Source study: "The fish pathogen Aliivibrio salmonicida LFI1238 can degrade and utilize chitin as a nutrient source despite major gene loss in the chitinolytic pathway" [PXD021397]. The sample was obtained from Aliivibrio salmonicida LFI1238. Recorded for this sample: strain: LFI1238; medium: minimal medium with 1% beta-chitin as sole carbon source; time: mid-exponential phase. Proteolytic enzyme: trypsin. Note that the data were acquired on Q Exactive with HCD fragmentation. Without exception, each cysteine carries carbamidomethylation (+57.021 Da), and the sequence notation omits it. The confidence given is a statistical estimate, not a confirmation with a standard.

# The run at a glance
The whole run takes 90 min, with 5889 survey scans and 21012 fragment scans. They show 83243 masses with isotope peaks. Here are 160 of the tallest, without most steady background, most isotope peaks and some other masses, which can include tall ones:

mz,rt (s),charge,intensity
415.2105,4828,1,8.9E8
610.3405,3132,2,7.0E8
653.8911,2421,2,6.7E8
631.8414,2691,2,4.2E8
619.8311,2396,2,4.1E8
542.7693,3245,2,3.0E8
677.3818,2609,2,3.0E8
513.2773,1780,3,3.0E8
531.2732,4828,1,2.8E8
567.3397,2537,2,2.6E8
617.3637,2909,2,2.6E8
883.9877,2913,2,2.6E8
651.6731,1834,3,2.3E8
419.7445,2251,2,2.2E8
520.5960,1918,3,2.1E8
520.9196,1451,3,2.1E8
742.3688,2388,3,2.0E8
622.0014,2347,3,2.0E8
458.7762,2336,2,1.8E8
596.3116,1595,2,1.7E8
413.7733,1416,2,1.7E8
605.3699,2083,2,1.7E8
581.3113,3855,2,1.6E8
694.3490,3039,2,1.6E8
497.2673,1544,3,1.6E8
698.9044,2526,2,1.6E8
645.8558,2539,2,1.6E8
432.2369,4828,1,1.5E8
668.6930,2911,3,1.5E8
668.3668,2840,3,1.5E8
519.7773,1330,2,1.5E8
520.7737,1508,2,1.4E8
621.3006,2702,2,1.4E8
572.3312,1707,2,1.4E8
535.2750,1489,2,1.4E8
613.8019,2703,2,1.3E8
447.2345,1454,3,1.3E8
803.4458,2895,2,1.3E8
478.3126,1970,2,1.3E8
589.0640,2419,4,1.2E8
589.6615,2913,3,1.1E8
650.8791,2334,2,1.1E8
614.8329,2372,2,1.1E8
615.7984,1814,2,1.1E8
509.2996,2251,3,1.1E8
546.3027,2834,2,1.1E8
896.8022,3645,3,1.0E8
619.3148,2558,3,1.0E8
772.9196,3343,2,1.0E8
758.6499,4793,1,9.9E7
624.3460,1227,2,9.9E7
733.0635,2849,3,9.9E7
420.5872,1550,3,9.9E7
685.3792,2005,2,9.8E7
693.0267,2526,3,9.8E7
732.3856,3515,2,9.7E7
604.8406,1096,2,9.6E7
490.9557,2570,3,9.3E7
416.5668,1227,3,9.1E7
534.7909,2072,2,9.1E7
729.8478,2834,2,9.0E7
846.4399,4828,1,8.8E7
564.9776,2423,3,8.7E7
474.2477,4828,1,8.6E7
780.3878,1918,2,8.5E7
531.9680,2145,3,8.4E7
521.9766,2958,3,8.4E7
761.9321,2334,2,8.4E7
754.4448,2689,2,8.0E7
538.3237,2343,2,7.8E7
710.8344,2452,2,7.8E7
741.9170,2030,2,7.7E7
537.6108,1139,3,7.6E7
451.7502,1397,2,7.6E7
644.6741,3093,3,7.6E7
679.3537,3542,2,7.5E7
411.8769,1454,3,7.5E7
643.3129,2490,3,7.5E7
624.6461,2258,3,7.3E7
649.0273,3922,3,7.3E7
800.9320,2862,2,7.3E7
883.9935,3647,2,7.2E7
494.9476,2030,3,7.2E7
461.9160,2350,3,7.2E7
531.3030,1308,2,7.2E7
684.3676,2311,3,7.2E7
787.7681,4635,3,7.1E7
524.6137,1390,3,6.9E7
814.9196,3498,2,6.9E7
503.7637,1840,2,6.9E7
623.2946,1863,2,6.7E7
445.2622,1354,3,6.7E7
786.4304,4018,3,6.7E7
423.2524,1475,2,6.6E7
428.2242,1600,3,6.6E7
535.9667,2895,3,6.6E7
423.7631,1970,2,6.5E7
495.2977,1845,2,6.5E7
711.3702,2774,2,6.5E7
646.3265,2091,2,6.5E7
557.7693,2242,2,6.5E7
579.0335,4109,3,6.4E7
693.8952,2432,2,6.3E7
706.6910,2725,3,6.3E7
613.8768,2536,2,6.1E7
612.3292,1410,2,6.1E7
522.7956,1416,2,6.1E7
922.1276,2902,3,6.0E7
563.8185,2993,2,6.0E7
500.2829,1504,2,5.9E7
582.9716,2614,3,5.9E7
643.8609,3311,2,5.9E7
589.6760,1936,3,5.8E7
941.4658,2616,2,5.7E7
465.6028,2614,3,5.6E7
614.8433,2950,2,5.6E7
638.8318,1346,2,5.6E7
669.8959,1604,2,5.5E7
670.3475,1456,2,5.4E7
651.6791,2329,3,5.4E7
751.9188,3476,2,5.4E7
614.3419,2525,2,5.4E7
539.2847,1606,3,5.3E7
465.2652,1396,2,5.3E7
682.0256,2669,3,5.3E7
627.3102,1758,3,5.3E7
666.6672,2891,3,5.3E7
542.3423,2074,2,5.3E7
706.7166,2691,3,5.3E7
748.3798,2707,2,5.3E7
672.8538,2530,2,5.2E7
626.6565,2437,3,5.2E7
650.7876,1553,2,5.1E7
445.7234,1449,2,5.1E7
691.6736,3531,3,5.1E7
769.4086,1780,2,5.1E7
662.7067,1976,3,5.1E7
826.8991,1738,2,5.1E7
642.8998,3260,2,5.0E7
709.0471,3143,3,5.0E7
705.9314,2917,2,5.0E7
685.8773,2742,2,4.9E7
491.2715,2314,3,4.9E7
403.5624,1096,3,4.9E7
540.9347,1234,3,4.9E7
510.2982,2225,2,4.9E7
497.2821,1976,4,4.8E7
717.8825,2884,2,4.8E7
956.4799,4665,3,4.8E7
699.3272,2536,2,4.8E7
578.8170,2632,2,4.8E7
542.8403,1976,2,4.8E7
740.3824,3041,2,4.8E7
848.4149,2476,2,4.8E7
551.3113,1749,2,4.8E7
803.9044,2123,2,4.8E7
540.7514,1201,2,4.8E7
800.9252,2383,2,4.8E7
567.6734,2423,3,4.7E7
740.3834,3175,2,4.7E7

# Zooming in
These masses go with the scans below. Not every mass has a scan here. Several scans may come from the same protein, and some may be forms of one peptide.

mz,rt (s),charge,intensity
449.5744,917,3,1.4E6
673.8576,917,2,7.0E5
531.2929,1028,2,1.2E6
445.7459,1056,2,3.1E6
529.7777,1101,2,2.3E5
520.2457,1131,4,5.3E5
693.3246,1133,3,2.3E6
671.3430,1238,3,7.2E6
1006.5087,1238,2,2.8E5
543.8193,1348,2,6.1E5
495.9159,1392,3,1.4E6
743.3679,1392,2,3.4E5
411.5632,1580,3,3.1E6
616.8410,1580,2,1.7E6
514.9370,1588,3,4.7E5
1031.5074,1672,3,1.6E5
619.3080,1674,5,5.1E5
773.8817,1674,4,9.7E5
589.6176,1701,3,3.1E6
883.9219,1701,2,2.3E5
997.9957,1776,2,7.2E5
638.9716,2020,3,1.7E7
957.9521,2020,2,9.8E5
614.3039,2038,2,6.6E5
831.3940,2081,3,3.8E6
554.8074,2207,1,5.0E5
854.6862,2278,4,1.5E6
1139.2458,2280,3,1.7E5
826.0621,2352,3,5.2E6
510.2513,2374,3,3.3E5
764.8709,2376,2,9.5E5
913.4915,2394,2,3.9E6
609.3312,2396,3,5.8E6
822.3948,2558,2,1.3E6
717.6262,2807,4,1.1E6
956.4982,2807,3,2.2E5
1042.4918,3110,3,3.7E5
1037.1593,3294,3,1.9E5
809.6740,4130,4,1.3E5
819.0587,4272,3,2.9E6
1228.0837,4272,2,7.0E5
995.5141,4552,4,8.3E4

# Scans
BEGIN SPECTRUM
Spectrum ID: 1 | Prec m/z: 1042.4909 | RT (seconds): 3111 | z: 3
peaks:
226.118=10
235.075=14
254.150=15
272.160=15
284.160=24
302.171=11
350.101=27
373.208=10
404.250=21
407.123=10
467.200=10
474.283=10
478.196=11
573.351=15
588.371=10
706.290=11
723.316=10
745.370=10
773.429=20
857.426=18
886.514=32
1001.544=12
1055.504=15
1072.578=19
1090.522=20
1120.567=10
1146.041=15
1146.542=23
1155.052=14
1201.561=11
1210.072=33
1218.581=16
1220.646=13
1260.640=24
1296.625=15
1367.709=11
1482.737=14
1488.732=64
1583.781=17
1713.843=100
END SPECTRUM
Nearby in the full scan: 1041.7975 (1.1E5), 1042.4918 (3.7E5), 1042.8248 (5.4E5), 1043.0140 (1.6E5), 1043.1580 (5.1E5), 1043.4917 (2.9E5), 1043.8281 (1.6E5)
Assignment: ALSM(ox)DGVQQANSGHPGAPMGMADIAEVLWR
Confidence: strong
Matched peaks: 474.28 y3, 573.35 y4, 773.43 y6, 886.51 y7, 1001.54 y8, 1072.58 y9, 1260.64 y11, 1488.73 y13, 1713.84 y16, 857.43 y16(2+), 1090.52 y21(2+), 1218.58 y23(2+), 1296.63 y25(2+), 272.16 b3, 1146.04 y22-NH3(2+), 1210.07 y23-NH3(2+), 254.15 b3-H2O, 226.12 PGA internal, 235.08 SM(ox) internal, 350.10 SM(ox)D internal, 407.12 SM(ox)DG internal, 1146.54 y22-NH3(2+) iso1

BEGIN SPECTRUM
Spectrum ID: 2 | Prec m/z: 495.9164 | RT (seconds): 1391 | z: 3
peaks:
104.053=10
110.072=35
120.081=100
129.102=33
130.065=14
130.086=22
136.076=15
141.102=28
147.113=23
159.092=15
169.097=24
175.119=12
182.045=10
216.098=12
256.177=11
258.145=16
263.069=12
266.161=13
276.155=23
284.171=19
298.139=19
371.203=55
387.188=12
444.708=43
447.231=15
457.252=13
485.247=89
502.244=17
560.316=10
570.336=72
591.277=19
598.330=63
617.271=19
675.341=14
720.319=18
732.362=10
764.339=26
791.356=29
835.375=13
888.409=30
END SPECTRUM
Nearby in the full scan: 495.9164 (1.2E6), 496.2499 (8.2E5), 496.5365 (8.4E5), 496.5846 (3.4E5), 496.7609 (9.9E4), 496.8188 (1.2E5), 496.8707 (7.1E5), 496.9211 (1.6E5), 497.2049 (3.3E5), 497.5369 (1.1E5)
Assignment: RVN(deam)GGLPAEWEEK
Confidence: very strong
Matched peaks: 147.11 y1, 276.16 y2, 591.28 y4, 720.32 y5, 791.36 y6, 888.41 y7, 444.71 y7(2+), 256.18 b2, 371.20 b3, 485.25 b5, 598.33 b6, 129.10 y1-H2O, 130.09 y1-NH3, 258.15 y2-H2O, 387.19 y3-H2O, 120.08 b2-NH3(2+), 457.25 a5, 570.34 a6, 141.10 PA-CO internal, 169.10 PA internal, 298.14 PAE internal, 159.09 imm(W)

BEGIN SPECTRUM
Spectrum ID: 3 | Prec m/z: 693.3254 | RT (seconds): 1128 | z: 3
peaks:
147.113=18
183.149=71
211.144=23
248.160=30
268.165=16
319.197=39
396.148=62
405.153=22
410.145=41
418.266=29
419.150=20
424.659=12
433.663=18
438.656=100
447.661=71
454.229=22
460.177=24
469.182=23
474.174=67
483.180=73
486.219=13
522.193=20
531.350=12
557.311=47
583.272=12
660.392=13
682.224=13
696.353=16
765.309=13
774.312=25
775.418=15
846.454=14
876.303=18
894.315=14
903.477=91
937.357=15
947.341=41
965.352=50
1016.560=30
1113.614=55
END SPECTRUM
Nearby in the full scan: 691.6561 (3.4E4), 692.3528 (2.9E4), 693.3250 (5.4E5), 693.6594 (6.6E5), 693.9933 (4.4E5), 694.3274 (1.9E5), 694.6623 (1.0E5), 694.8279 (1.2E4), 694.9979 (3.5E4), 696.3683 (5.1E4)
Assignment: EGTHDCHGAPLGADEIVATK
Confidence: very strong
Matched peaks: 147.11 y1, 248.16 y2, 319.20 y3, 418.27 y4, 531.35 y5, 660.39 y6, 775.42 y7, 846.45 y8, 903.48 y9, 1016.56 y10, 1113.61 y11, 557.31 y11(2+), 419.15 b7(2+), 894.32 b8, 447.66 b8(2+), 965.35 b9, 483.18 b9(2+), 774.31 b15(2+), 522.19 b5-H2O, 682.22 b6-H2O, 410.15 b7-H2O(2+), 876.30 b8-H2O, 438.66 b8-H2O(2+), 947.34 b9-H2O, 474.17 b9-H2O(2+), 765.31 b15-H2O(2+), 937.36 a9, 183.15 PL-CO internal, 211.14 PL internal, 268.17 PLG internal, 454.23 PLGAD internal, 583.27 PLGADE internal

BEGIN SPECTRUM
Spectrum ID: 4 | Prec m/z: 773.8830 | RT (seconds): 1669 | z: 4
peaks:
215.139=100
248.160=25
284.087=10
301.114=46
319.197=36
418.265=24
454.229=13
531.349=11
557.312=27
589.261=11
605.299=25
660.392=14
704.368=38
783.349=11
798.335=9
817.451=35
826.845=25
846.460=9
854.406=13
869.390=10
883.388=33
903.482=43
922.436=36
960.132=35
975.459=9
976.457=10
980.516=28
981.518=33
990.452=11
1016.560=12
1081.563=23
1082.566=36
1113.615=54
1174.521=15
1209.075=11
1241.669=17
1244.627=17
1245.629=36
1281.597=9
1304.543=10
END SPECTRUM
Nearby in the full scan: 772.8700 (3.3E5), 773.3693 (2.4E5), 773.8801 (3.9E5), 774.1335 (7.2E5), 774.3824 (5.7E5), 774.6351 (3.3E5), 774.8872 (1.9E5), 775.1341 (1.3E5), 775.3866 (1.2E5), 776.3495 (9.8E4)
Relative to scan 3, this peptide measures about 1014.55 Da heavier. Recurring here: scan 3's y4, y5, y6, y8, y9, y10, y11 and y11(2+). Shifted by that mass, divided by the ion's charge: that scan's b9(2+) to 990.45 (b19(2+) here), b15(2+) to 1281.60 (b25(2+) here).
Assignment: TIIGFGSPNKEGTHDCHGAPLGADEIVATK
Confidence: strong
Matched peaks: 248.16 y2, 319.20 y3, 418.27 y4, 531.35 y5, 660.39 y6, 846.46 y8, 903.48 y9, 1016.56 y10, 1113.62 y11, 557.31 y11(2+), 1241.67 y13, 1209.08 y23(2+), 854.41 y25(3+), 922.44 y27(3+), 960.13 y28(3+), 215.14 b2, 990.45 b19(2+), 1281.60 b25(2+), 454.23 PLGAD internal

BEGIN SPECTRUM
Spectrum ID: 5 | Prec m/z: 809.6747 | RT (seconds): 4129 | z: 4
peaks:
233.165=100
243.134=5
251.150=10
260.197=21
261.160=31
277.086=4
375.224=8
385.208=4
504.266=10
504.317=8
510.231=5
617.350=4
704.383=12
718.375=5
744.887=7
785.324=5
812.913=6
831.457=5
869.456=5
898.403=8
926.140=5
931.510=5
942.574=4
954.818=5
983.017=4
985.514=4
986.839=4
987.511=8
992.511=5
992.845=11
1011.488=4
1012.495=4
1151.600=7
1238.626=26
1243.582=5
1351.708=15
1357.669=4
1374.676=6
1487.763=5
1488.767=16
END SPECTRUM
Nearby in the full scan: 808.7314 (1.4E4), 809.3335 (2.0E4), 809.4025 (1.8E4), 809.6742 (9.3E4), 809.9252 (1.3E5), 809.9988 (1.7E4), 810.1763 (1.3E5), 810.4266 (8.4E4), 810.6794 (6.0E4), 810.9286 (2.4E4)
Assignment: FILSN(deam)GHGSMLIYSLLHLSGYNLSIEDLK
Confidence: weak
Alternative assignments: FILSNGHGSMLIYSLLHLSGYNLSIEDLK isolated at M+1 (very weak)
Matched peaks (first sequence): 260.20 y2, 375.22 y3, 504.27 y4, 617.35 y5, 704.38 y6, 931.51 y8, 1151.60 y10, 1238.63 y11, 1351.71 y12, 1488.77 y13, 744.89 y13(2+), 983.02 y17(2+), 954.82 y26(3+), 992.51 y27(3+), 261.16 b2, 233.17 a2, 243.13 IE internal, 251.15 LH internal, 992.85 y27(3+) iso1

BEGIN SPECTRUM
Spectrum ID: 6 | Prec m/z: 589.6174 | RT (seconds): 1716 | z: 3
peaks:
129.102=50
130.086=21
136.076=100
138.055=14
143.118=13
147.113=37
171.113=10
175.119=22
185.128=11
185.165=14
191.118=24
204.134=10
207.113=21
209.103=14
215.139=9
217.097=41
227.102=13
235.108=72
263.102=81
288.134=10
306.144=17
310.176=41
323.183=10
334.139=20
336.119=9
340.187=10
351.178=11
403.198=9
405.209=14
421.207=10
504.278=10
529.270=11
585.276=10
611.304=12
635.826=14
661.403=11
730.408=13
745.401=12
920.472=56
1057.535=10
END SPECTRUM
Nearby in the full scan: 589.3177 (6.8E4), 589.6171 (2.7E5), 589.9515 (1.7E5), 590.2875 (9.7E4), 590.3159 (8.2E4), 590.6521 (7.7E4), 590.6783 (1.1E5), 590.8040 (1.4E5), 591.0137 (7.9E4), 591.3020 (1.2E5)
Assignment: FDAYAAAHPELAAEYK
Confidence: strong
Matched peaks: 147.11 y1, 310.18 y2, 920.47 y8, 1057.54 y9, 529.27 y9(2+), 635.83 y12(2+), 263.10 b2, 334.14 b3, 129.10 y1-H2O, 130.09 y1-NH3, 421.21 y3-H2O, 235.11 a2, 306.14 a3, 185.13 LA internal, 209.10 AH internal, 227.10 PE internal, 340.19 PEL internal, 351.18 AAAH internal, 611.30 PELAAE internal, 136.08 imm(Y)

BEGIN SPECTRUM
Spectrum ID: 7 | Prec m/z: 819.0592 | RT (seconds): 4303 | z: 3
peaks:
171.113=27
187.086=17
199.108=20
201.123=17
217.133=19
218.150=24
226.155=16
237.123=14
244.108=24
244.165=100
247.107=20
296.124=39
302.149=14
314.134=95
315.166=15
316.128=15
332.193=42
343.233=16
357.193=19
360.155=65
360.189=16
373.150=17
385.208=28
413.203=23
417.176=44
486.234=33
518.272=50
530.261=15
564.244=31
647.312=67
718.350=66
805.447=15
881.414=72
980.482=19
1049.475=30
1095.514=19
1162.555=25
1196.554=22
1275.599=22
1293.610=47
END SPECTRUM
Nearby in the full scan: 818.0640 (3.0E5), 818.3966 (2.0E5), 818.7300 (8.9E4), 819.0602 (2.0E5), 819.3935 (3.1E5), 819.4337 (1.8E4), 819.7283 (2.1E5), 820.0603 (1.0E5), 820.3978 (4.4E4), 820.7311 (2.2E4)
Assignment: LGWEFGPFDIPTDVYAEWNAK
Confidence: very strong
Matched peaks: 218.15 y2, 332.19 y3, 518.27 y4, 647.31 y5, 718.35 y6, 881.41 y7, 980.48 y8, 1095.51 y9, 1196.55 y10, 1293.61 y11, 171.11 b2, 357.19 b3, 486.23 b4, 1049.48 b9, 1162.56 b10, 201.12 y2-NH3, 315.17 y3-NH3, 1275.60 y11-H2O, 199.11 PT internal, 244.11 GW internal, 296.12 PTD-H2O internal, 302.15 FGP internal, 314.13 PTD internal, 316.13 WE internal, 360.16 PFD internal, 373.15 GWE internal, 413.20 PTDV internal, 417.18 GPFD internal

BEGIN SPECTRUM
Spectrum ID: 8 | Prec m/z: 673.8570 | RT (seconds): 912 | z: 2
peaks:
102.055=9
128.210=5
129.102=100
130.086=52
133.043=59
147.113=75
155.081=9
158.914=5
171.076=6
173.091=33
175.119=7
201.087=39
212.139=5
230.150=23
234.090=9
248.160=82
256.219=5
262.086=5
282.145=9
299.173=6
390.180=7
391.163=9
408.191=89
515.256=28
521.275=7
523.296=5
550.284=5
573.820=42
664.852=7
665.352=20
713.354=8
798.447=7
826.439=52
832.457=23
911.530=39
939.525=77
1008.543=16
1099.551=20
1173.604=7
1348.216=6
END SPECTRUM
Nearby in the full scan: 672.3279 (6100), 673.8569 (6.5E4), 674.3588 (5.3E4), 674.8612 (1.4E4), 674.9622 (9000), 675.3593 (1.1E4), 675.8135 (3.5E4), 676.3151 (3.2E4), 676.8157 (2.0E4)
Assignment: AETGRPTLICTK
Confidence: very strong
Matched peaks: 147.11 y1, 248.16 y2, 408.19 y3, 521.28 y4, 832.46 y7, 523.30 y9(2+), 573.82 y10(2+), 201.09 b2, 515.26 b5, 713.35 b7, 826.44 b8, 939.53 b9, 1099.55 b10, 550.28 b10(2+), 129.10 y1-H2O, 130.09 y1-NH3, 230.15 y2-H2O, 390.18 y3-H2O, 391.16 y3-NH3, 173.09 a2, 798.45 a8, 911.53 a9, 664.85 parent-H2O(2+), 665.35 parent-NH3(2+), 234.09 CT-CO internal, 262.09 CT internal, 102.06 imm(E), 133.04 imm(C(cam))

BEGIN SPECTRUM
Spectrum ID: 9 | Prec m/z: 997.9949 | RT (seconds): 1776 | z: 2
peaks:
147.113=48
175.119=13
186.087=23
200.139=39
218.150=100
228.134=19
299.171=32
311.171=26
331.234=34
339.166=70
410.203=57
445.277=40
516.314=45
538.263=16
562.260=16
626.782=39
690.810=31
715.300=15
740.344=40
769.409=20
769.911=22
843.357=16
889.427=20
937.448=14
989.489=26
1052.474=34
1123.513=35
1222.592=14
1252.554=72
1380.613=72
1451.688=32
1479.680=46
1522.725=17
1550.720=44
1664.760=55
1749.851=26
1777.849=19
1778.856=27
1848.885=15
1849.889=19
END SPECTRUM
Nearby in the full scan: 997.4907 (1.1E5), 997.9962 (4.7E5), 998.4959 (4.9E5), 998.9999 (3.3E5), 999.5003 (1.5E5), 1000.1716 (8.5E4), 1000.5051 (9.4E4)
Assignment: (pyro)-QNLAQQDRDAEQVANIAK
Confidence: very strong
Matched peaks: 147.11 y1, 218.15 y2, 331.23 y3, 445.28 y4, 516.31 y5, 339.17 b3, 410.20 b4, 538.26 b5, 937.45 b8, 1052.47 b9, 1123.51 b10, 562.26 b10(2+), 1252.55 b11, 626.78 b11(2+), 1380.61 b12, 690.81 b12(2+), 1479.68 b13, 740.34 b13(2+), 1550.72 b14, 1664.76 b15, 1777.85 b16, 889.43 b16(2+), 1848.89 b17, 200.14 y2-H2O, 311.17 a3, 1451.69 a13, 1522.73 a14, 1749.85 a16, 989.49 parent-NH3(2+), 186.09 AN internal, 228.13 NL internal, 299.17 NLA internal, 1778.86 b16 iso1, 1849.89 b17 iso1

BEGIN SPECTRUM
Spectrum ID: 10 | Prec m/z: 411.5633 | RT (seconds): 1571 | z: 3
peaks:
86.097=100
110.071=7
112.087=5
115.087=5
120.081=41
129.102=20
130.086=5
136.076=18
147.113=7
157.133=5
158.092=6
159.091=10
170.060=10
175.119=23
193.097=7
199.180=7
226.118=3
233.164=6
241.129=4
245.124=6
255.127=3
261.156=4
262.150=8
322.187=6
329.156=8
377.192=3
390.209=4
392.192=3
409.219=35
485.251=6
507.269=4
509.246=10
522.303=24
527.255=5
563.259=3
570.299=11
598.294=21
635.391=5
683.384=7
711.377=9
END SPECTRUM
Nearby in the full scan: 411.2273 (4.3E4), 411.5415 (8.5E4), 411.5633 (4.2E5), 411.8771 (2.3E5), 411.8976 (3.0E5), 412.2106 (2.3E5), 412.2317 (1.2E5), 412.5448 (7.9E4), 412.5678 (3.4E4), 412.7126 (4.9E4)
Assignment: RDGPTALIFSR
Confidence: very strong
Matched peaks: 175.12 y1, 262.15 y2, 409.22 y3, 522.30 y4, 635.39 y5, 329.16 b3, 527.26 b5, 598.29 b6, 711.38 b7, 158.09 y1-NH3, 245.12 y2-NH3, 392.19 y3-NH3, 509.25 b5-H2O, 255.13 b5-H2O(2+), 570.30 a6, 683.38 a7, 86.10 imm(L/I), 112.09 imm(R-NH3), 120.08 imm(F)

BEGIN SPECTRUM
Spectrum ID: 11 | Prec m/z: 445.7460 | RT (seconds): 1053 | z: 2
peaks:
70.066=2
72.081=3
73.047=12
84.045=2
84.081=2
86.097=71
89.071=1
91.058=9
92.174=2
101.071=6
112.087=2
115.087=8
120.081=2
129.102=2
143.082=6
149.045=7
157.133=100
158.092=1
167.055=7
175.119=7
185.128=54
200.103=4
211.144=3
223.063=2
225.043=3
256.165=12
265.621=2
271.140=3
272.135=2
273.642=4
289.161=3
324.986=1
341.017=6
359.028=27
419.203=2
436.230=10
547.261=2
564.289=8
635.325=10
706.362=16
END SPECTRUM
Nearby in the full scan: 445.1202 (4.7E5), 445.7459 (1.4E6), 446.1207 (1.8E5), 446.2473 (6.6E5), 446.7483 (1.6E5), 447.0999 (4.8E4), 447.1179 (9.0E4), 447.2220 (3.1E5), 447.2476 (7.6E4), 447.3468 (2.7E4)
Assignment: ALAAQFNR
Confidence: very strong
Matched peaks: 175.12 y1, 289.16 y2, 436.23 y3, 564.29 y4, 635.33 y5, 706.36 y6, 185.13 b2, 256.17 b3, 158.09 y1-NH3, 272.14 y2-NH3, 419.20 y3-NH3, 547.26 y4-NH3, 157.13 a2, 115.09 AA-CO internal, 143.08 AA internal, 200.10 AQ internal, 271.14 AAQ internal, 84.05 imm(Q-NH3), 86.10 imm(L/I), 101.07 imm(Q), 112.09 imm(R-NH3), 120.08 imm(F)

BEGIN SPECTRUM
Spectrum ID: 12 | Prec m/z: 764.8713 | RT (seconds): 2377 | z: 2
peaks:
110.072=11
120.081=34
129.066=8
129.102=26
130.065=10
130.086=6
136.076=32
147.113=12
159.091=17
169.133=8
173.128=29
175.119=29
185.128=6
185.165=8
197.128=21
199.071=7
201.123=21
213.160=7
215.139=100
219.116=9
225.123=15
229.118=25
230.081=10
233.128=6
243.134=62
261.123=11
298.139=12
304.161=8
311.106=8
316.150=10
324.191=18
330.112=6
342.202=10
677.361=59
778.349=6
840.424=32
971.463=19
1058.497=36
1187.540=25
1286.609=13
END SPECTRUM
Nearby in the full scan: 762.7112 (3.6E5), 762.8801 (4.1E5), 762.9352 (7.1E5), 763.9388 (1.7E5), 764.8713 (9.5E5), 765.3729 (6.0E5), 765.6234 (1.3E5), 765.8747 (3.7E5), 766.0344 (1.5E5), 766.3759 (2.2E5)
Assignment: EIVESMYPYIER
Confidence: very strong
Matched peaks: 175.12 y1, 304.16 y2, 677.36 y5, 840.42 y6, 971.46 y7, 1058.50 y8, 1187.54 y9, 1286.61 y10, 243.13 b2, 342.20 b3, 225.12 b2-H2O, 324.19 b3-H2O, 215.14 a2, 185.17 IV-CO internal, 201.12 VE-CO internal, 213.16 IV internal, 229.12 VE internal, 233.13 YP-CO internal, 261.12 YP internal, 298.14 VES-H2O internal, 316.15 VES internal, 136.08 imm(Y)

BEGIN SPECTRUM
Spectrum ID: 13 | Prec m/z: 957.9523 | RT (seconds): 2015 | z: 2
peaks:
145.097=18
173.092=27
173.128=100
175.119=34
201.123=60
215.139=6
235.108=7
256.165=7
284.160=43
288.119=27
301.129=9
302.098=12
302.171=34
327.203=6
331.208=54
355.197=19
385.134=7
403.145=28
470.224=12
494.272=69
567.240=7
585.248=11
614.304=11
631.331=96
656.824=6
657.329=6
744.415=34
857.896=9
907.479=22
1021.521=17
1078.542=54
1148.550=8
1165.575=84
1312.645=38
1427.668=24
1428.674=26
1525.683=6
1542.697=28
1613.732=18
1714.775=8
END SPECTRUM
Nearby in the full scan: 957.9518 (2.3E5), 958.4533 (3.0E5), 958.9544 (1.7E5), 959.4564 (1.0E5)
Assignment: SLTADDFSGNYIHYGVR
Confidence: very strong
Matched peaks: 175.12 y1, 331.21 y3, 494.27 y4, 631.33 y5, 744.42 y6, 907.48 y7, 1021.52 y8, 1078.54 y9, 1165.58 y10, 1312.65 y11, 656.82 y11(2+), 1427.67 y12, 1542.70 y13, 1613.73 y14, 1714.78 y15, 857.90 y15(2+), 201.12 b2, 302.17 b3, 614.30 y5-NH3, 1148.55 y10-NH3, 1525.68 y13-NH3, 284.16 b3-H2O, 355.20 b4-H2O, 470.22 b5-H2O, 585.25 b6-H2O, 173.13 a2, 145.10 TA-CO internal, 173.09 TA internal, 215.14 LT internal, 235.11 FS internal, 288.12 TAD internal, 301.13 HY internal, 302.10 ADD internal, 403.15 TADD internal, 657.33 y11(2+) iso1, 1428.67 y12 iso1

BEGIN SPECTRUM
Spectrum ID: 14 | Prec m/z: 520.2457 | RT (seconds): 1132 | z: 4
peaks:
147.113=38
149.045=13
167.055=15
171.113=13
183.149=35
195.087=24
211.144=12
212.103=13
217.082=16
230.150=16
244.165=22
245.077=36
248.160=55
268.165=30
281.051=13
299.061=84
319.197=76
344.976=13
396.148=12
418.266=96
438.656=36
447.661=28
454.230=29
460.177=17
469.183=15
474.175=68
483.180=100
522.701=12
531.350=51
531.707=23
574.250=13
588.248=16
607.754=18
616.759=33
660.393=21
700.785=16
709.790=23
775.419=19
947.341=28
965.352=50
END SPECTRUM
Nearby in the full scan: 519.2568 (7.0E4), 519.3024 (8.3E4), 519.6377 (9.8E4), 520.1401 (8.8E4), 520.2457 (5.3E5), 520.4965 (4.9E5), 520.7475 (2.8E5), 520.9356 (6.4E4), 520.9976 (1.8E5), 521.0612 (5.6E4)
The same neutral mass as scan 3, at another charge and at about the same time. Shared peaks include scan 3's b9(2+), y1, y2, y3, y4, y5, y6 and y7.
Assignment: EGTHDCHGAPLGADEIVATK
Confidence: very strong
Matched peaks: 147.11 y1, 248.16 y2, 319.20 y3, 418.27 y4, 531.35 y5, 660.39 y6, 775.42 y7, 447.66 b8(2+), 965.35 b9, 483.18 b9(2+), 531.71 b10(2+), 588.25 b11(2+), 616.76 b12(2+), 709.79 b14(2+), 230.15 y2-H2O, 438.66 b8-H2O(2+), 947.34 b9-H2O, 474.18 b9-H2O(2+), 522.70 b10-H2O(2+), 607.75 b12-H2O(2+), 700.79 b14-H2O(2+), 171.11 LG internal, 183.15 PL-CO internal, 195.09 HG internal, 211.14 PL internal, 217.08 DE-CO internal, 245.08 DE internal, 268.17 PLG internal, 454.23 PLGAD internal

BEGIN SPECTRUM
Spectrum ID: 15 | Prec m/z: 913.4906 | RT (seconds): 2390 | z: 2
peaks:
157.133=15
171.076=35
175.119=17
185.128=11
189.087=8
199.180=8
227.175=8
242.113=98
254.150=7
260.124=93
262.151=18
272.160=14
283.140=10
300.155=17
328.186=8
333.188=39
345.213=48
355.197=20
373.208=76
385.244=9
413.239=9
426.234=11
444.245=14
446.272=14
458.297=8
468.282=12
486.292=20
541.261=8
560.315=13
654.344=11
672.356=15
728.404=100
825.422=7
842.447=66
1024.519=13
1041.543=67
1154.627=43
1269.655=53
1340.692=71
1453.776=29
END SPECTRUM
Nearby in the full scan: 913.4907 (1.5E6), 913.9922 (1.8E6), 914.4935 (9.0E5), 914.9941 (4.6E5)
Assignment: TSAIIADLQANPANIASR
Confidence: very strong
Matched peaks: 175.12 y1, 262.15 y2, 333.19 y3, 446.27 y4, 560.32 y5, 728.40 y7, 842.45 y8, 1041.54 y10, 1154.63 y11, 1269.66 y12, 1340.69 y13, 1453.78 y14, 189.09 b2, 260.12 b3, 373.21 b4, 486.29 b5, 672.36 b7, 825.42 y8-NH3, 1024.52 y10-NH3, 171.08 b2-H2O, 242.11 b3-H2O, 355.20 b4-H2O, 468.28 b5-H2O, 654.34 b7-H2O, 345.21 a4, 458.30 a5, 157.13 AI-CO internal, 185.13 AI internal, 199.18 II-CO internal, 227.18 II internal, 254.15 SAI-H2O internal, 272.16 SAI internal, 283.14 ANP internal, 300.16 IAD internal, 385.24 SAII internal, 413.24 IIAD internal

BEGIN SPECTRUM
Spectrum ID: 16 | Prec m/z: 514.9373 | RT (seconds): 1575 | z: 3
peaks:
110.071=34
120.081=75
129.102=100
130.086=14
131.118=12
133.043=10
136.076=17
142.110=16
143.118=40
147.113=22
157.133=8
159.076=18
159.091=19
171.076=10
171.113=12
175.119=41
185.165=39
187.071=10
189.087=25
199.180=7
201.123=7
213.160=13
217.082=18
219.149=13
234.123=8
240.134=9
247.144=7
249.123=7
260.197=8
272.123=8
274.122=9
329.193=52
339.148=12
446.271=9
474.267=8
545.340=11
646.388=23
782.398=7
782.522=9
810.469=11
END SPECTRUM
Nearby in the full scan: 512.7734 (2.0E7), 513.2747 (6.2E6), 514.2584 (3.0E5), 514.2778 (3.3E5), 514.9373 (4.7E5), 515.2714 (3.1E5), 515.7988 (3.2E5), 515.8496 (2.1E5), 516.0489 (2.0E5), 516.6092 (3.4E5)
Assignment: DALKDVEEKWPGR
Confidence: weak
Matched peaks: 175.12 y1, 329.19 y3, 187.07 b2, 159.08 a2, 159.09 imm(W)

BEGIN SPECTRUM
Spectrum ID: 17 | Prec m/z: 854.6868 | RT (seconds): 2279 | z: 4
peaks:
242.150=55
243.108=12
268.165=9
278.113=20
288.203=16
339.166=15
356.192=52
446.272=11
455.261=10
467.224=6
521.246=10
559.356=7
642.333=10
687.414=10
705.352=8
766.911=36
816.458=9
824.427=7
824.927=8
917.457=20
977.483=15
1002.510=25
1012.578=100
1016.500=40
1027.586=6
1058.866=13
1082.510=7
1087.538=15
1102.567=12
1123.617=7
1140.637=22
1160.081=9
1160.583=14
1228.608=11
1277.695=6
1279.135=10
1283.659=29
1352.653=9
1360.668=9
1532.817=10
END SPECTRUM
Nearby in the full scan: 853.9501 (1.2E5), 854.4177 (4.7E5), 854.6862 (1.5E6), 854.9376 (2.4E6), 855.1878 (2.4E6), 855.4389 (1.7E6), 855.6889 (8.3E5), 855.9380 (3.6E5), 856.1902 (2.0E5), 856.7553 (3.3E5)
Assignment: IQNIQVYTHDSIGLGEDGPTHQPVEQIASLR
Confidence: very strong
Matched peaks: 288.20 y2, 446.27 y4, 559.36 y5, 687.41 y6, 816.46 y7, 1012.58 y9, 1140.64 y10, 1277.70 y11, 1532.82 y14, 766.91 y14(2+), 824.43 y15(2+), 917.46 y17(2+), 1002.51 y19(2+), 1102.57 y21(2+), 1160.08 y22(2+), 1228.61 y23(2+), 1279.14 y24(2+), 1360.67 y25(2+), 1058.87 y29(3+), 242.15 b2, 356.19 b3, 1123.62 y10-NH3, 339.17 b3-NH3, 243.11 QN internal, 455.26 NIQV internal, 824.93 y15(2+) iso1, 1160.58 y22(2+) iso1

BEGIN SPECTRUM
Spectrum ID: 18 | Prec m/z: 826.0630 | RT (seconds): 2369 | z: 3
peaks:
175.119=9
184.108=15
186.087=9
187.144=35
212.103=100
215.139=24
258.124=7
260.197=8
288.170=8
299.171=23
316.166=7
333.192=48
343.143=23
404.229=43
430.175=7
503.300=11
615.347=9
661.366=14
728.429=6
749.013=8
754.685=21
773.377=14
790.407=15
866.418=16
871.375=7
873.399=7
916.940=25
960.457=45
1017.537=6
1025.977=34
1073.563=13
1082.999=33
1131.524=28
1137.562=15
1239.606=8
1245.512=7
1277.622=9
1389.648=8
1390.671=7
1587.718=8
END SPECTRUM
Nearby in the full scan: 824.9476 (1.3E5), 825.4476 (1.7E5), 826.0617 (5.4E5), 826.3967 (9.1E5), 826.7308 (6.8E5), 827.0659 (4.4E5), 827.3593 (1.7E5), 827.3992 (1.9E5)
Assignment: LTPNMSTWRPCDQVESAVAWK
Confidence: very strong
Matched peaks: 333.19 y2, 404.23 y3, 503.30 y4, 661.37 y6, 790.41 y7, 1017.54 y9, 1389.65 y12, 773.38 y13(2+), 866.42 y14(2+), 916.94 y15(2+), 960.46 y16(2+), 1025.98 y17(2+), 1083.00 y18(2+), 1131.52 y19(2+), 754.69 y19(3+), 215.14 b2, 316.17 y2-NH3, 187.14 a2, 184.11 PN-CO internal, 212.10 PN internal, 258.12 AW internal, 343.14 PNM internal, 430.18 PNMS internal

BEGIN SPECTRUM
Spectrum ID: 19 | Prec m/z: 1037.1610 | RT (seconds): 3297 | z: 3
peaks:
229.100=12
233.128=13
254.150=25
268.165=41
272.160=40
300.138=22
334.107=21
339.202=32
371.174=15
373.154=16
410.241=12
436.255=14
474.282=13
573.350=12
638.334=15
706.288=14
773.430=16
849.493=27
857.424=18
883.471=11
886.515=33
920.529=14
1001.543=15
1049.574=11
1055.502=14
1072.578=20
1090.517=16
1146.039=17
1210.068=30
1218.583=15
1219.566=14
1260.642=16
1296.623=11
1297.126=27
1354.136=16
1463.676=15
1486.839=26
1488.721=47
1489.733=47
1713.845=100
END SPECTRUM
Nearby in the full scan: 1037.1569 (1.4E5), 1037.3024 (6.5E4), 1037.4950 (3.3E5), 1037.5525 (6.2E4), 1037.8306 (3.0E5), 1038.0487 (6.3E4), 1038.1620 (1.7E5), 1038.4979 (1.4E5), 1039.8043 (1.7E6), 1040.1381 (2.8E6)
Compared with scan 1, the neutral mass is about 15.99 Da lighter. Recurring here: that scan's y9, y11, y13, y16, y16(2+), y21(2+), y23(2+) and y25(2+).
Assignment: ALSMDGVQQANSGHPGAPMGMADIAEVLWR
Confidence: strong
Matched peaks: 474.28 y3, 573.35 y4, 773.43 y6, 886.52 y7, 1001.54 y8, 1072.58 y9, 1260.64 y11, 1488.72 y13, 1713.85 y16, 857.42 y16(2+), 1090.52 y21(2+), 1218.58 y23(2+), 1296.62 y25(2+), 1354.14 y26(2+), 272.16 b3, 1146.04 y22-NH3(2+), 1210.07 y23-NH3(2+), 254.15 b3-H2O, 229.10 PM internal, 300.14 APM internal, 334.11 SMD internal, 1297.13 y25(2+) iso1, 1489.73 y13 iso1

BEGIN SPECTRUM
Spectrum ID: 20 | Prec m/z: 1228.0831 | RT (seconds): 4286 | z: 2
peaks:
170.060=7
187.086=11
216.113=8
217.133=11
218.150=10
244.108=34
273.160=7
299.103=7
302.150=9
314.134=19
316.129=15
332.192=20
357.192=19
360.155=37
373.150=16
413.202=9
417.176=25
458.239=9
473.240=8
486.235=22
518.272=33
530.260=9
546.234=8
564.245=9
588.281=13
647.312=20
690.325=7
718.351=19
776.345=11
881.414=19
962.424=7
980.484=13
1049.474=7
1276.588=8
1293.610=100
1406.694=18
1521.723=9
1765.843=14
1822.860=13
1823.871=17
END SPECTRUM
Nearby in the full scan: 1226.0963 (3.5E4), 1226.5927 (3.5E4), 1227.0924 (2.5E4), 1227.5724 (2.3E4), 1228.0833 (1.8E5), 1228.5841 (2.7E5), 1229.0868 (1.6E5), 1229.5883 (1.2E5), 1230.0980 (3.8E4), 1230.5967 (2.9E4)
Same neutral mass as scan 7, at another charge and at about the same time. The peaks in common include scan 7's y2, y3, y4, y5, y6, y7, y8 and y11.
Assignment: LGWEFGPFDIPTDVYAEWNAK
Confidence: very strong
Matched peaks: 218.15 y2, 332.19 y3, 518.27 y4, 647.31 y5, 718.35 y6, 881.41 y7, 980.48 y8, 1293.61 y11, 1406.69 y12, 1521.72 y13, 1765.84 y15, 1822.86 y16, 357.19 b3, 486.24 b4, 690.33 b6, 1049.47 b9, 1276.59 y11-NH3, 458.24 a4, 216.11 GW-CO internal, 244.11 GW internal, 302.15 FGP internal, 314.13 PTD internal, 316.13 WE internal, 360.16 PFD internal, 373.15 GWE internal, 413.20 PTDV internal, 417.18 GPFD internal, 473.24 PFDI internal, 1823.87 y16 iso1

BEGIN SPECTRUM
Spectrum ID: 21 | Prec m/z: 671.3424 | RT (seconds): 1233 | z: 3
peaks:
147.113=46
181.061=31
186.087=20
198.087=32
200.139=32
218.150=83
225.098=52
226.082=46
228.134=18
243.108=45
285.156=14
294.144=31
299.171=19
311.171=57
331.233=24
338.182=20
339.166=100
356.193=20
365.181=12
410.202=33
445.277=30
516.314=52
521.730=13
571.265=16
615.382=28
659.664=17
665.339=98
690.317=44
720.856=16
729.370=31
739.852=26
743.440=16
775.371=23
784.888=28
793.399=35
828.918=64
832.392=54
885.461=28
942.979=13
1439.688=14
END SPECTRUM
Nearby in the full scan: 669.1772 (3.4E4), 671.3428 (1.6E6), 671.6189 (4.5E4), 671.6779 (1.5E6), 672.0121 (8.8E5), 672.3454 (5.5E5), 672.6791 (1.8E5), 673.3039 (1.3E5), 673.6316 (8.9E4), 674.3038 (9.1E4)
Relative to scan 9, this peptide measures about 17.03 Da heavier. Recurring here: scan 9's y1, y2, y3, y4 and y5. Shifted by that mass: that scan's b3 to 356.19.
Assignment: QNLAQQDRDAEQVANIAK
Confidence: very strong
Matched peaks: 147.11 y1, 218.15 y2, 331.23 y3, 445.28 y4, 516.31 y5, 615.38 y6, 743.44 y7, 665.34 y12(2+), 729.37 y13(2+), 793.40 y14(2+), 828.92 y15(2+), 885.46 y16(2+), 243.11 b2, 356.19 b3, 200.14 y2-H2O, 720.86 y13-NH3(2+), 784.89 y14-NH3(2+), 225.10 b2-H2O, 226.08 b2-NH3, 338.18 b3-H2O, 339.17 b3-NH3, 410.20 b4-NH3, 690.32 b12-H2O(2+), 739.85 b13-H2O(2+), 775.37 b14-H2O(2+), 832.39 b15-H2O(2+), 186.09 AN internal, 228.13 NL internal, 285.16 VAN internal, 299.17 NLA internal

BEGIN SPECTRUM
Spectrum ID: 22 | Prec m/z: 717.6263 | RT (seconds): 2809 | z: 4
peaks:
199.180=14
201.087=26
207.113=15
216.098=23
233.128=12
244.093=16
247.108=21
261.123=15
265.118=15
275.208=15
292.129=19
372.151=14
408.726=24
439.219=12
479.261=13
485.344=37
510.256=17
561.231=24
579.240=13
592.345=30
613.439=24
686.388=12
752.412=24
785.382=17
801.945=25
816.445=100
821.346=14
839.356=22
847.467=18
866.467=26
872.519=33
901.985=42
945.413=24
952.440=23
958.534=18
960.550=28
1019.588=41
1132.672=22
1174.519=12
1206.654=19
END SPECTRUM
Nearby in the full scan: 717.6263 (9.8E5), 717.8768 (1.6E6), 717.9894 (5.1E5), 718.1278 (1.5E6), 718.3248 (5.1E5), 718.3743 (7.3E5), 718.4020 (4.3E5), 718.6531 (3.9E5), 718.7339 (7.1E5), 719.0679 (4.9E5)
Assignment: EAYQSPYLLAEVDQQLFGSDKPIKK
Confidence: very strong
Matched peaks: 275.21 y2, 485.34 y4, 613.44 y5, 872.52 y8, 1019.59 y9, 1132.67 y10, 752.41 y13(2+), 801.95 y14(2+), 866.47 y15(2+), 901.99 y16(2+), 958.53 y17(2+), 201.09 b2, 579.24 b5, 839.36 b7, 952.44 b8, 686.39 y12-NH3(2+), 561.23 b5-H2O, 821.35 b7-H2O, 216.10 QS internal, 233.13 PY-CO internal, 244.09 DQ internal, 261.12 PY internal, 292.13 YQ internal, 372.15 DQQ internal
Another precursor seems to contribute: LIDHIPTGIYTIPEISSVGK (3+, m/z 718.40): 479.26 b4, 592.35 b5, 816.45 y8, 847.47 b8, 960.55 b9

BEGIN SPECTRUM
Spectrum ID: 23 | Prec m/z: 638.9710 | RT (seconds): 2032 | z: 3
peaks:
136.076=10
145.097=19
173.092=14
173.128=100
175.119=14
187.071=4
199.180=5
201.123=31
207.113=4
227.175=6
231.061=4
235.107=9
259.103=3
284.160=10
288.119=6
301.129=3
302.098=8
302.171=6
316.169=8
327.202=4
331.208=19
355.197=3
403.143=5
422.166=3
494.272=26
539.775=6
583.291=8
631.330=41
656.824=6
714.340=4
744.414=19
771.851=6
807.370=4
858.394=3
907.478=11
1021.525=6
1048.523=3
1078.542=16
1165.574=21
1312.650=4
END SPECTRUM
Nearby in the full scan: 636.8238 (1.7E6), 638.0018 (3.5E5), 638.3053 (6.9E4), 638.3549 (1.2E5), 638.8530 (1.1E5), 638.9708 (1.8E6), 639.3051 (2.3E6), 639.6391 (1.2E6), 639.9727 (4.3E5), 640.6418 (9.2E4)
Same neutral mass as scan 13, at another charge and at about the same time. The peaks in common include scan 13's y5, y6, y7, y8, y9, y10, y11 and y11(2+).
Assignment: SLTADDFSGNYIHYGVR
Confidence: very strong
Matched peaks: 175.12 y1, 331.21 y3, 494.27 y4, 631.33 y5, 316.17 y5(2+), 744.41 y6, 907.48 y7, 1021.53 y8, 1078.54 y9, 539.78 y9(2+), 1165.57 y10, 583.29 y10(2+), 1312.65 y11, 656.82 y11(2+), 714.34 y12(2+), 771.85 y13(2+), 807.37 y14(2+), 201.12 b2, 302.17 b3, 284.16 b3-H2O, 355.20 b4-H2O, 173.13 a2, 145.10 TA-CO internal, 173.09 TA internal, 187.07 AD internal, 207.11 FS-CO internal, 231.06 DD internal, 235.11 FS internal, 259.10 SGN internal, 288.12 TAD internal, 301.13 HY internal, 302.10 ADD internal, 403.14 TADD internal, 422.17 SGNY internal, 136.08 imm(Y)

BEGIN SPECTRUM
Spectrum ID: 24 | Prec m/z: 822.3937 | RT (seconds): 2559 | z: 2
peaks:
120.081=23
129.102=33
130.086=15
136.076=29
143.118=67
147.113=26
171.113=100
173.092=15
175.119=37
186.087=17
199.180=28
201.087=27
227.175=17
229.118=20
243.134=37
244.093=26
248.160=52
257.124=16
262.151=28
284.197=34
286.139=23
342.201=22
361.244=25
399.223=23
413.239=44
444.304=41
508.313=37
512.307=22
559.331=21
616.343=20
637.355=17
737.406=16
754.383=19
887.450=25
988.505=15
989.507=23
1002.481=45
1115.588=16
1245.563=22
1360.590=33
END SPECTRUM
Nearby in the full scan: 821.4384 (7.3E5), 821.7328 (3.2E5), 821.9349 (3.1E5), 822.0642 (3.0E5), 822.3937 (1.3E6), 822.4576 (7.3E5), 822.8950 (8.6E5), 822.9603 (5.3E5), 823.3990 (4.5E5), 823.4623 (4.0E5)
Assignment: IGIDDQDSYEFLTK
Confidence: very strong
Matched peaks: 147.11 y1, 248.16 y2, 361.24 y3, 508.31 y4, 637.36 y5, 887.45 y7, 1002.48 y8, 1245.56 y10, 1360.59 y11, 171.11 b2, 284.20 b3, 399.22 b4, 129.10 y1-H2O, 130.09 y1-NH3, 143.12 a2, 229.12 ID internal, 244.09 DQ internal, 286.14 GID internal, 120.08 imm(F), 136.08 imm(Y)

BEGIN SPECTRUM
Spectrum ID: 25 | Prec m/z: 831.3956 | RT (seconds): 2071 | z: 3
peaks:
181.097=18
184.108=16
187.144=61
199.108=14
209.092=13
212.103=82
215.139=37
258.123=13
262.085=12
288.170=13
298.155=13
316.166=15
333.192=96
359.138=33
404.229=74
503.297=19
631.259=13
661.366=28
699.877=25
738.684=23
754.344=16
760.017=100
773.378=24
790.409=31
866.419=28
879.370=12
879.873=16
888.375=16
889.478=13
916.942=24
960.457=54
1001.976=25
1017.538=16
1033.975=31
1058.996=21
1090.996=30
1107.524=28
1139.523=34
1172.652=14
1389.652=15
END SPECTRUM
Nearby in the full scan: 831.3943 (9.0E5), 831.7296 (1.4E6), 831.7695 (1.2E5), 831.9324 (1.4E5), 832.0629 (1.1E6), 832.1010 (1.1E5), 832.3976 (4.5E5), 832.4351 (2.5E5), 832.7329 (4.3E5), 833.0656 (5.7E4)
Compared with scan 18, this peptide measures about 16.00 Da heavier. The peaks in common include scan 18's y6, y7, y9, y12, y13(2+), y14(2+), y15(2+) and y16(2+). Moved by the same mass, divided by the ion's charge: that scan's y17(2+) to 1033.98, y18(2+) to 1091.00, y19(2+) to 1139.52, y19(3+) to 760.02.
Assignment: LTPNM(ox)STWRPCDQVESAVAWK
Confidence: very strong
Matched peaks: 333.19 y2, 404.23 y3, 503.30 y4, 661.37 y6, 790.41 y7, 889.48 y8, 1017.54 y9, 1389.65 y12, 773.38 y13(2+), 866.42 y14(2+), 916.94 y15(2+), 960.46 y16(2+), 1033.98 y17(2+), 1091.00 y18(2+), 1139.52 y19(2+), 760.02 y19(3+), 215.14 b2, 316.17 y2-NH3, 1001.98 y17-CH4SO(2+), 1059.00 y18-CH4SO(2+), 1107.52 y19-CH4SO(2+), 187.14 a2, 181.10 TP-H2O internal, 184.11 PN-CO internal, 199.11 TP internal, 212.10 PN internal, 258.12 AW internal, 262.09 NM(ox) internal, 359.14 PNM(ox) internal

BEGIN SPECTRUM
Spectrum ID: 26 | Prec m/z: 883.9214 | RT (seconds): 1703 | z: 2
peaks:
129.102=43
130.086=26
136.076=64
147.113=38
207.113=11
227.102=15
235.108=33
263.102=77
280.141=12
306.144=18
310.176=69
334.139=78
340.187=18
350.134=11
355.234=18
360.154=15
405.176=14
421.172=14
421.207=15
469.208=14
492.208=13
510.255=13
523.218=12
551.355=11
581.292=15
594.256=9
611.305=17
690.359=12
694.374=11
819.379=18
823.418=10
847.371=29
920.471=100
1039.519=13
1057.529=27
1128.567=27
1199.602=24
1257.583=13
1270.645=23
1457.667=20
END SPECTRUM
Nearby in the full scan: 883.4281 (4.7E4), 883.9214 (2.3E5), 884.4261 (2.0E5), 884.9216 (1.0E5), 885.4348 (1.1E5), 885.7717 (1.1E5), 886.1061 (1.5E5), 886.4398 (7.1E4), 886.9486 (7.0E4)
The same neutral mass as scan 6, at another charge and at about the same time. Recurring here: scan 6's b2, b3, y1, y2, y8 and y9.
Assignment: FDAYAAAHPELAAEYK
Confidence: very strong
Matched peaks: 147.11 y1, 310.18 y2, 510.26 y4, 581.29 y5, 694.37 y6, 823.42 y7, 920.47 y8, 1057.53 y9, 1128.57 y10, 1199.60 y11, 1270.65 y12, 263.10 b2, 334.14 b3, 847.37 b8, 1257.58 b12, 1457.67 b14, 129.10 y1-H2O, 130.09 y1-NH3, 421.21 y3-H2O, 1039.52 y9-H2O, 235.11 a2, 306.14 a3, 819.38 a8, 227.10 PE internal, 280.14 AAH internal, 340.19 PEL internal, 350.13 DAY internal, 421.17 DAYA internal, 611.31 PELAAE internal, 136.08 imm(Y)

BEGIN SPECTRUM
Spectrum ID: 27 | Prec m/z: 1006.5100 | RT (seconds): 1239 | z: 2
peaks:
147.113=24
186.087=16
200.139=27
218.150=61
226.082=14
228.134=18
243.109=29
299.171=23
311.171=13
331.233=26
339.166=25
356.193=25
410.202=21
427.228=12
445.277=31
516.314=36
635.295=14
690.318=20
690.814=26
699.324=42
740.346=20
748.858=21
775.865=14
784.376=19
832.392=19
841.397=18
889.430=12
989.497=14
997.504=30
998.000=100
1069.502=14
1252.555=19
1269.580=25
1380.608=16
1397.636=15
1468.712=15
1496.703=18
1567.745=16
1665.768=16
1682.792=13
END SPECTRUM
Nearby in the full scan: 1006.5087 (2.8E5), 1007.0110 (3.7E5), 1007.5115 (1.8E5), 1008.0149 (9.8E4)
Same neutral mass as scan 21, at another charge and at about the same time. Recurring here: that scan's b2, b3, y1, y2, y3, y4 and y5.
Assignment: QNLAQQDRDAEQVANIAK
Confidence: very strong
Matched peaks: 147.11 y1, 218.15 y2, 331.23 y3, 445.28 y4, 516.31 y5, 243.11 b2, 356.19 b3, 427.23 b4, 1069.50 b9, 1269.58 b11, 635.30 b11(2+), 1397.64 b12, 699.32 b12(2+), 1496.70 b13, 748.86 b13(2+), 1567.75 b14, 784.38 b14(2+), 841.40 b15(2+), 200.14 y2-H2O, 226.08 b2-NH3, 339.17 b3-NH3, 410.20 b4-NH3, 1252.56 b11-NH3, 1380.61 b12-NH3, 690.32 b12-H2O(2+), 690.81 b12-NH3(2+), 740.35 b13-NH3(2+), 775.87 b14-NH3(2+), 832.39 b15-H2O(2+), 889.43 b16-NH3(2+), 1468.71 a13, 997.50 parent-H2O(2+), 998.00 parent-NH3(2+), 186.09 AN internal, 228.13 NL internal, 299.17 NLA internal

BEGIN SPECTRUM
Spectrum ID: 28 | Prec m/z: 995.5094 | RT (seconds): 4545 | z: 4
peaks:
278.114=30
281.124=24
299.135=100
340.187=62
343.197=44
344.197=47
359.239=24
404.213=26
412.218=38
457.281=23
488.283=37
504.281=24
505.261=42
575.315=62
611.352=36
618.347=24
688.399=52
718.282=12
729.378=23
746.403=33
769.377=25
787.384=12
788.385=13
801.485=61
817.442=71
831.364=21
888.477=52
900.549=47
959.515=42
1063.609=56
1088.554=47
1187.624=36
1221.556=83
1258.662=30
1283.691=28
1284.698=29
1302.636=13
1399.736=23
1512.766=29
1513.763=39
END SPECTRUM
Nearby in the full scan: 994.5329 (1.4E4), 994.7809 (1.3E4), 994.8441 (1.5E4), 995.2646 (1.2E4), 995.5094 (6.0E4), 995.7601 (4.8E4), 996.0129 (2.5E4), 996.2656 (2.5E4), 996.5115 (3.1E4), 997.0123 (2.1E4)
Assignment: GGYILKDCEGQPELIFIATGSEVELAVEAAAQLTAEGK isolated at M+1
Confidence: strong
Matched peaks: 404.21 y4, 505.26 y5, 618.35 y6, 746.40 y7, 817.44 y8, 888.48 y9, 959.52 y10, 1088.55 y11, 1187.62 y12, 1258.66 y13, 278.11 b3, 504.28 b5, 1221.56 b11, 729.38 y7-NH3, 340.19 PEL internal, 343.20 QLT internal

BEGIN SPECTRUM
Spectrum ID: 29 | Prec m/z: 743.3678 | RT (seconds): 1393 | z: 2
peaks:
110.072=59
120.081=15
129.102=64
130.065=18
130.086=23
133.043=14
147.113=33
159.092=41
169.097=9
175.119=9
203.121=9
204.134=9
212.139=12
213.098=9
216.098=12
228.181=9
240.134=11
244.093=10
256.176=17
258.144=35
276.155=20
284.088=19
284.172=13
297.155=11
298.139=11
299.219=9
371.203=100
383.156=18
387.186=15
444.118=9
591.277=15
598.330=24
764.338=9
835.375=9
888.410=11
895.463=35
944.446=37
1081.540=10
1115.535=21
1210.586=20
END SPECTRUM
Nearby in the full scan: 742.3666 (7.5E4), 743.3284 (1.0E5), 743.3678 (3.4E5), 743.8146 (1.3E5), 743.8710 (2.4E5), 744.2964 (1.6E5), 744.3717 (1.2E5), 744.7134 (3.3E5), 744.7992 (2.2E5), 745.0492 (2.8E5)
Same neutral mass as scan 2, in a different charge state and at about the same time. The peaks in common include that scan's b2, b3, b6, y1, y2, y4 and y7.
Assignment: RVN(deam)GGLPAEWEEK
Confidence: very strong
Matched peaks: 147.11 y1, 276.16 y2, 591.28 y4, 888.41 y7, 1115.54 y10, 256.18 b2, 371.20 b3, 598.33 b6, 895.46 b9, 1081.54 b10, 1210.59 b11, 129.10 y1-H2O, 130.09 y1-NH3, 258.14 y2-H2O, 387.19 y3-H2O, 228.18 a2, 169.10 PA internal, 298.14 PAE internal, 159.09 imm(W)

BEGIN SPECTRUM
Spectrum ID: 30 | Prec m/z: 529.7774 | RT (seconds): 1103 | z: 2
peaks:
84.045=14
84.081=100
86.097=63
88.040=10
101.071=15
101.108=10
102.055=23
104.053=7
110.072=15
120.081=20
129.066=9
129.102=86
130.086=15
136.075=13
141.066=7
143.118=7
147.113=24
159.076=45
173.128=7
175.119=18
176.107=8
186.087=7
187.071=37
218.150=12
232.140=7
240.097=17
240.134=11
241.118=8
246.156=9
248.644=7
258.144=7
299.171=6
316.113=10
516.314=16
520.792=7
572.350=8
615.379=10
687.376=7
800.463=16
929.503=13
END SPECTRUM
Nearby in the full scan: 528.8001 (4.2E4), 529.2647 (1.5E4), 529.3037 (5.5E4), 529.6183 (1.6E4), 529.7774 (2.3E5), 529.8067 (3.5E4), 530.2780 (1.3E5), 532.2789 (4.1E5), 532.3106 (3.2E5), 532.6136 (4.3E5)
Compared with scan 21, this peptide measures about 953.47 Da lighter. The peaks in common include scan 21's y1, y2, y5 and y6.
Assignment: DAEQVANIAK
Confidence: very strong
Matched peaks: 147.11 y1, 218.15 y2, 516.31 y5, 615.38 y6, 187.07 b2, 316.11 b3, 129.10 y1-H2O, 130.09 y1-NH3, 88.04 a1, 159.08 a2, 299.17 QVA internal, 84.05 imm(E-H2O), 84.08 imm(K-NH3), 86.10 imm(L/I), 101.07 imm(Q), 101.11 imm(K), 102.06 imm(E)
Another precursor seems to contribute: KEIDNLIGR (2+, m/z 529.30): 175.12 y1, 232.14 y2, 258.14 b2, 572.35 y5, 687.38 y6, 800.46 y7, 929.50 y8

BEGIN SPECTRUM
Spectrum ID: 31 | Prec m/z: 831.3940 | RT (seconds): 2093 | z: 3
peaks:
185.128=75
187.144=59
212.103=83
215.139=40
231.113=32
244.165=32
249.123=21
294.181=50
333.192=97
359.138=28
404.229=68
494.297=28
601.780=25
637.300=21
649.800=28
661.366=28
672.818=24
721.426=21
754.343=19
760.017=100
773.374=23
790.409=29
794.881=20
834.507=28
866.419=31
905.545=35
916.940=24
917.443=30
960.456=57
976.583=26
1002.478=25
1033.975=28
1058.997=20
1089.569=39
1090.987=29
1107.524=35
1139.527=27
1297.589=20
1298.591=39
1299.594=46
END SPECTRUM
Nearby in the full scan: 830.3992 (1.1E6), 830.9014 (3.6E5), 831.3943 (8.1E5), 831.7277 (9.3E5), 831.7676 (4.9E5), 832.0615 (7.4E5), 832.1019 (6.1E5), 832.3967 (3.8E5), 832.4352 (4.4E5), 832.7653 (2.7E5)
Same precursor as scan 25 and at about the same time. The peaks in common include that scan's y13(2+), y14(2+), y15(2+), y16(2+), y17(2+), y18(2+), y19(2+) and y19(3+).
Assignment: LTPNM(ox)STWRPCDQVESAVAWK
Confidence: very strong
Matched peaks: 333.19 y2, 404.23 y3, 661.37 y6, 790.41 y7, 773.37 y13(2+), 866.42 y14(2+), 916.94 y15(2+), 960.46 y16(2+), 1033.98 y17(2+), 1090.99 y18(2+), 1139.53 y19(2+), 760.02 y19(3+), 215.14 b2, 1059.00 y18-CH4SO(2+), 1107.52 y19-CH4SO(2+), 294.18 b3-H2O, 187.14 a2, 359.14 PNM(ox) internal, 917.44 y15(2+) iso1
Another precursor seems to contribute: IAMPHARPEDGVNEAALQVTVFK (3+, m/z 831.77): 185.13 b2, 494.30 y4, 721.43 y6, 834.51 y7, 905.55 y8, 976.58 y9

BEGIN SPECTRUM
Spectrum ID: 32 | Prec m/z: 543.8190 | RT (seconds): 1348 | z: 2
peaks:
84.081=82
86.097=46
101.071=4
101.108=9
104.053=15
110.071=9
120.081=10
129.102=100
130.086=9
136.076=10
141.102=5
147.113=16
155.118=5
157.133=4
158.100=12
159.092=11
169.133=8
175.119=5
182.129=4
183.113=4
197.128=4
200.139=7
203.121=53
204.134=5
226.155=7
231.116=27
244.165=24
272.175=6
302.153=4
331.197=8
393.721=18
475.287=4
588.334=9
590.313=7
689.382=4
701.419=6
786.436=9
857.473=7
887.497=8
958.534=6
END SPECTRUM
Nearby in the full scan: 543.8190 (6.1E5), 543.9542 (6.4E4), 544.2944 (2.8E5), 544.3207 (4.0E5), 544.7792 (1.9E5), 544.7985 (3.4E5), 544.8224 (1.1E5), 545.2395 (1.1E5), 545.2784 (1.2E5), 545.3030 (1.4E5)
Assignment: KAWLSGLSPK
Confidence: very strong
Matched peaks: 147.11 y1, 244.17 y2, 331.20 y3, 588.33 y6, 701.42 y7, 887.50 y8, 958.53 y9, 200.14 b2, 129.10 y1-H2O, 130.09 y1-NH3, 226.16 y2-H2O, 182.13 b2-H2O, 183.11 b2-NH3, 101.11 a1, 84.08 imm(K-NH3), 86.10 imm(L/I), 159.09 imm(W)

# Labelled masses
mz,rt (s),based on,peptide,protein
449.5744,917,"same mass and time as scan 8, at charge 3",AETGRPTLICTK,tktA
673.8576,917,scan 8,AETGRPTLICTK,tktA
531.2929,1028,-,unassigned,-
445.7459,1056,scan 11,ALAAQFNR,tktA
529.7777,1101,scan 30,DAEQVANIAK,tktA
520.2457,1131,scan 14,EGTHDCHGAPLGADEIVATK,tktA
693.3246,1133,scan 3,EGTHDCHGAPLGADEIVATK,tktA
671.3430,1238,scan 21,QNLAQQDRDAEQVANIAK,tktA
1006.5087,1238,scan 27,QNLAQQDRDAEQVANIAK,tktA
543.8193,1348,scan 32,KAWLSGLSPK,dusA
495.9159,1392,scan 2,RVN(deam)GGLPAEWEEK,tktA
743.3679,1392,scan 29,RVN(deam)GGLPAEWEEK,tktA
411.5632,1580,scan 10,RDGPTALIFSR,tktA
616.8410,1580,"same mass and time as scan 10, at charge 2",RDGPTALIFSR,tktA
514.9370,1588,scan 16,DALKDVEEKWPGR (only a guess),"argE, if the peptide is right"
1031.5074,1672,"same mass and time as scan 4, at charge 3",TIIGFGSPNKEGTHDCHGAPLGADEIVATK,tktA
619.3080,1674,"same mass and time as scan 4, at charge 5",TIIGFGSPNKEGTHDCHGAPLGADEIVATK,tktA
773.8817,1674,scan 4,TIIGFGSPNKEGTHDCHGAPLGADEIVATK,tktA
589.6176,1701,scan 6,FDAYAAAHPELAAEYK,tktA
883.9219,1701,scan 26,FDAYAAAHPELAAEYK,tktA
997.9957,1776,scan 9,(pyro)-QNLAQQDRDAEQVANIAK,tktA
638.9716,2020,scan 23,SLTADDFSGNYIHYGVR,tktA
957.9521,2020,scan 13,SLTADDFSGNYIHYGVR,tktA
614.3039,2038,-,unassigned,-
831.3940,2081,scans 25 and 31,LTPNM(ox)STWRPCDQVESAVAWK,tktA
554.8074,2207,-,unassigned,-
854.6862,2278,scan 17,IQNIQVYTHDSIGLGEDGPTHQPVEQIASLR,tktA
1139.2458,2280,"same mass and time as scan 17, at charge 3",IQNIQVYTHDSIGLGEDGPTHQPVEQIASLR,tktA
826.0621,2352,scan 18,LTPNMSTWRPCDQVESAVAWK,tktA
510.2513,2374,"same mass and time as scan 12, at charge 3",EIVESMYPYIER,dusA
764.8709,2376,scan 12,EIVESMYPYIER,dusA
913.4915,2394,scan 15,TSAIIADLQANPANIASR,tktA
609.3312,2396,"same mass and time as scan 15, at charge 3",TSAIIADLQANPANIASR,tktA
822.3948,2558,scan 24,IGIDDQDSYEFLTK,dusA
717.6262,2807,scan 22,EAYQSPYLLAEVDQQLFGSDKPIKK,dusA
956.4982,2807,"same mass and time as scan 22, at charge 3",EAYQSPYLLAEVDQQLFGSDKPIKK,dusA
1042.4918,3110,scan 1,ALSM(ox)DGVQQANSGHPGAPMGMADIAEVLWR,tktA
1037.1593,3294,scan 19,ALSMDGVQQANSGHPGAPMGMADIAEVLWR,tktA
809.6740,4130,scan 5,FILSN(deam)GHGSMLIYSLLHLSGYNLSIEDLK (uncertain),"tktA, if the peptide is right"
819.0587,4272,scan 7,LGWEFGPFDIPTDVYAEWNAK,tktA
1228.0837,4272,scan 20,LGWEFGPFDIPTDVYAEWNAK,tktA
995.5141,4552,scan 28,GGYILKDCEGQPELIFIATGSEVELAVEAAAQLTAEGK isolated at M+1,tktA

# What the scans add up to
- Scans 1, 2, 3, 4, 6, 7, 8, 9, 10, 11, 13, 14, 15, 17, 18, 19, 20, 21, 23, 25, 26, 27, 28, 29, 30 and 31: 16 peptides of Transketolase (tktA, B6EMW0). These scans cover residues 13-42, 132-139, 233-274, 277-297, 311-326, 328-358, 395-411, 454-505 and 511-577 of its 665 residues. Scan 5 may belong here too.
- Scans 12, 22, 24 and 32: 4 peptides of tRNA-dihydrouridine(20/20a) synthase (dusA, B6ELM1). These scans cover residues 147-160, 180-189, 241-265 and 268-279 of its 338 residues.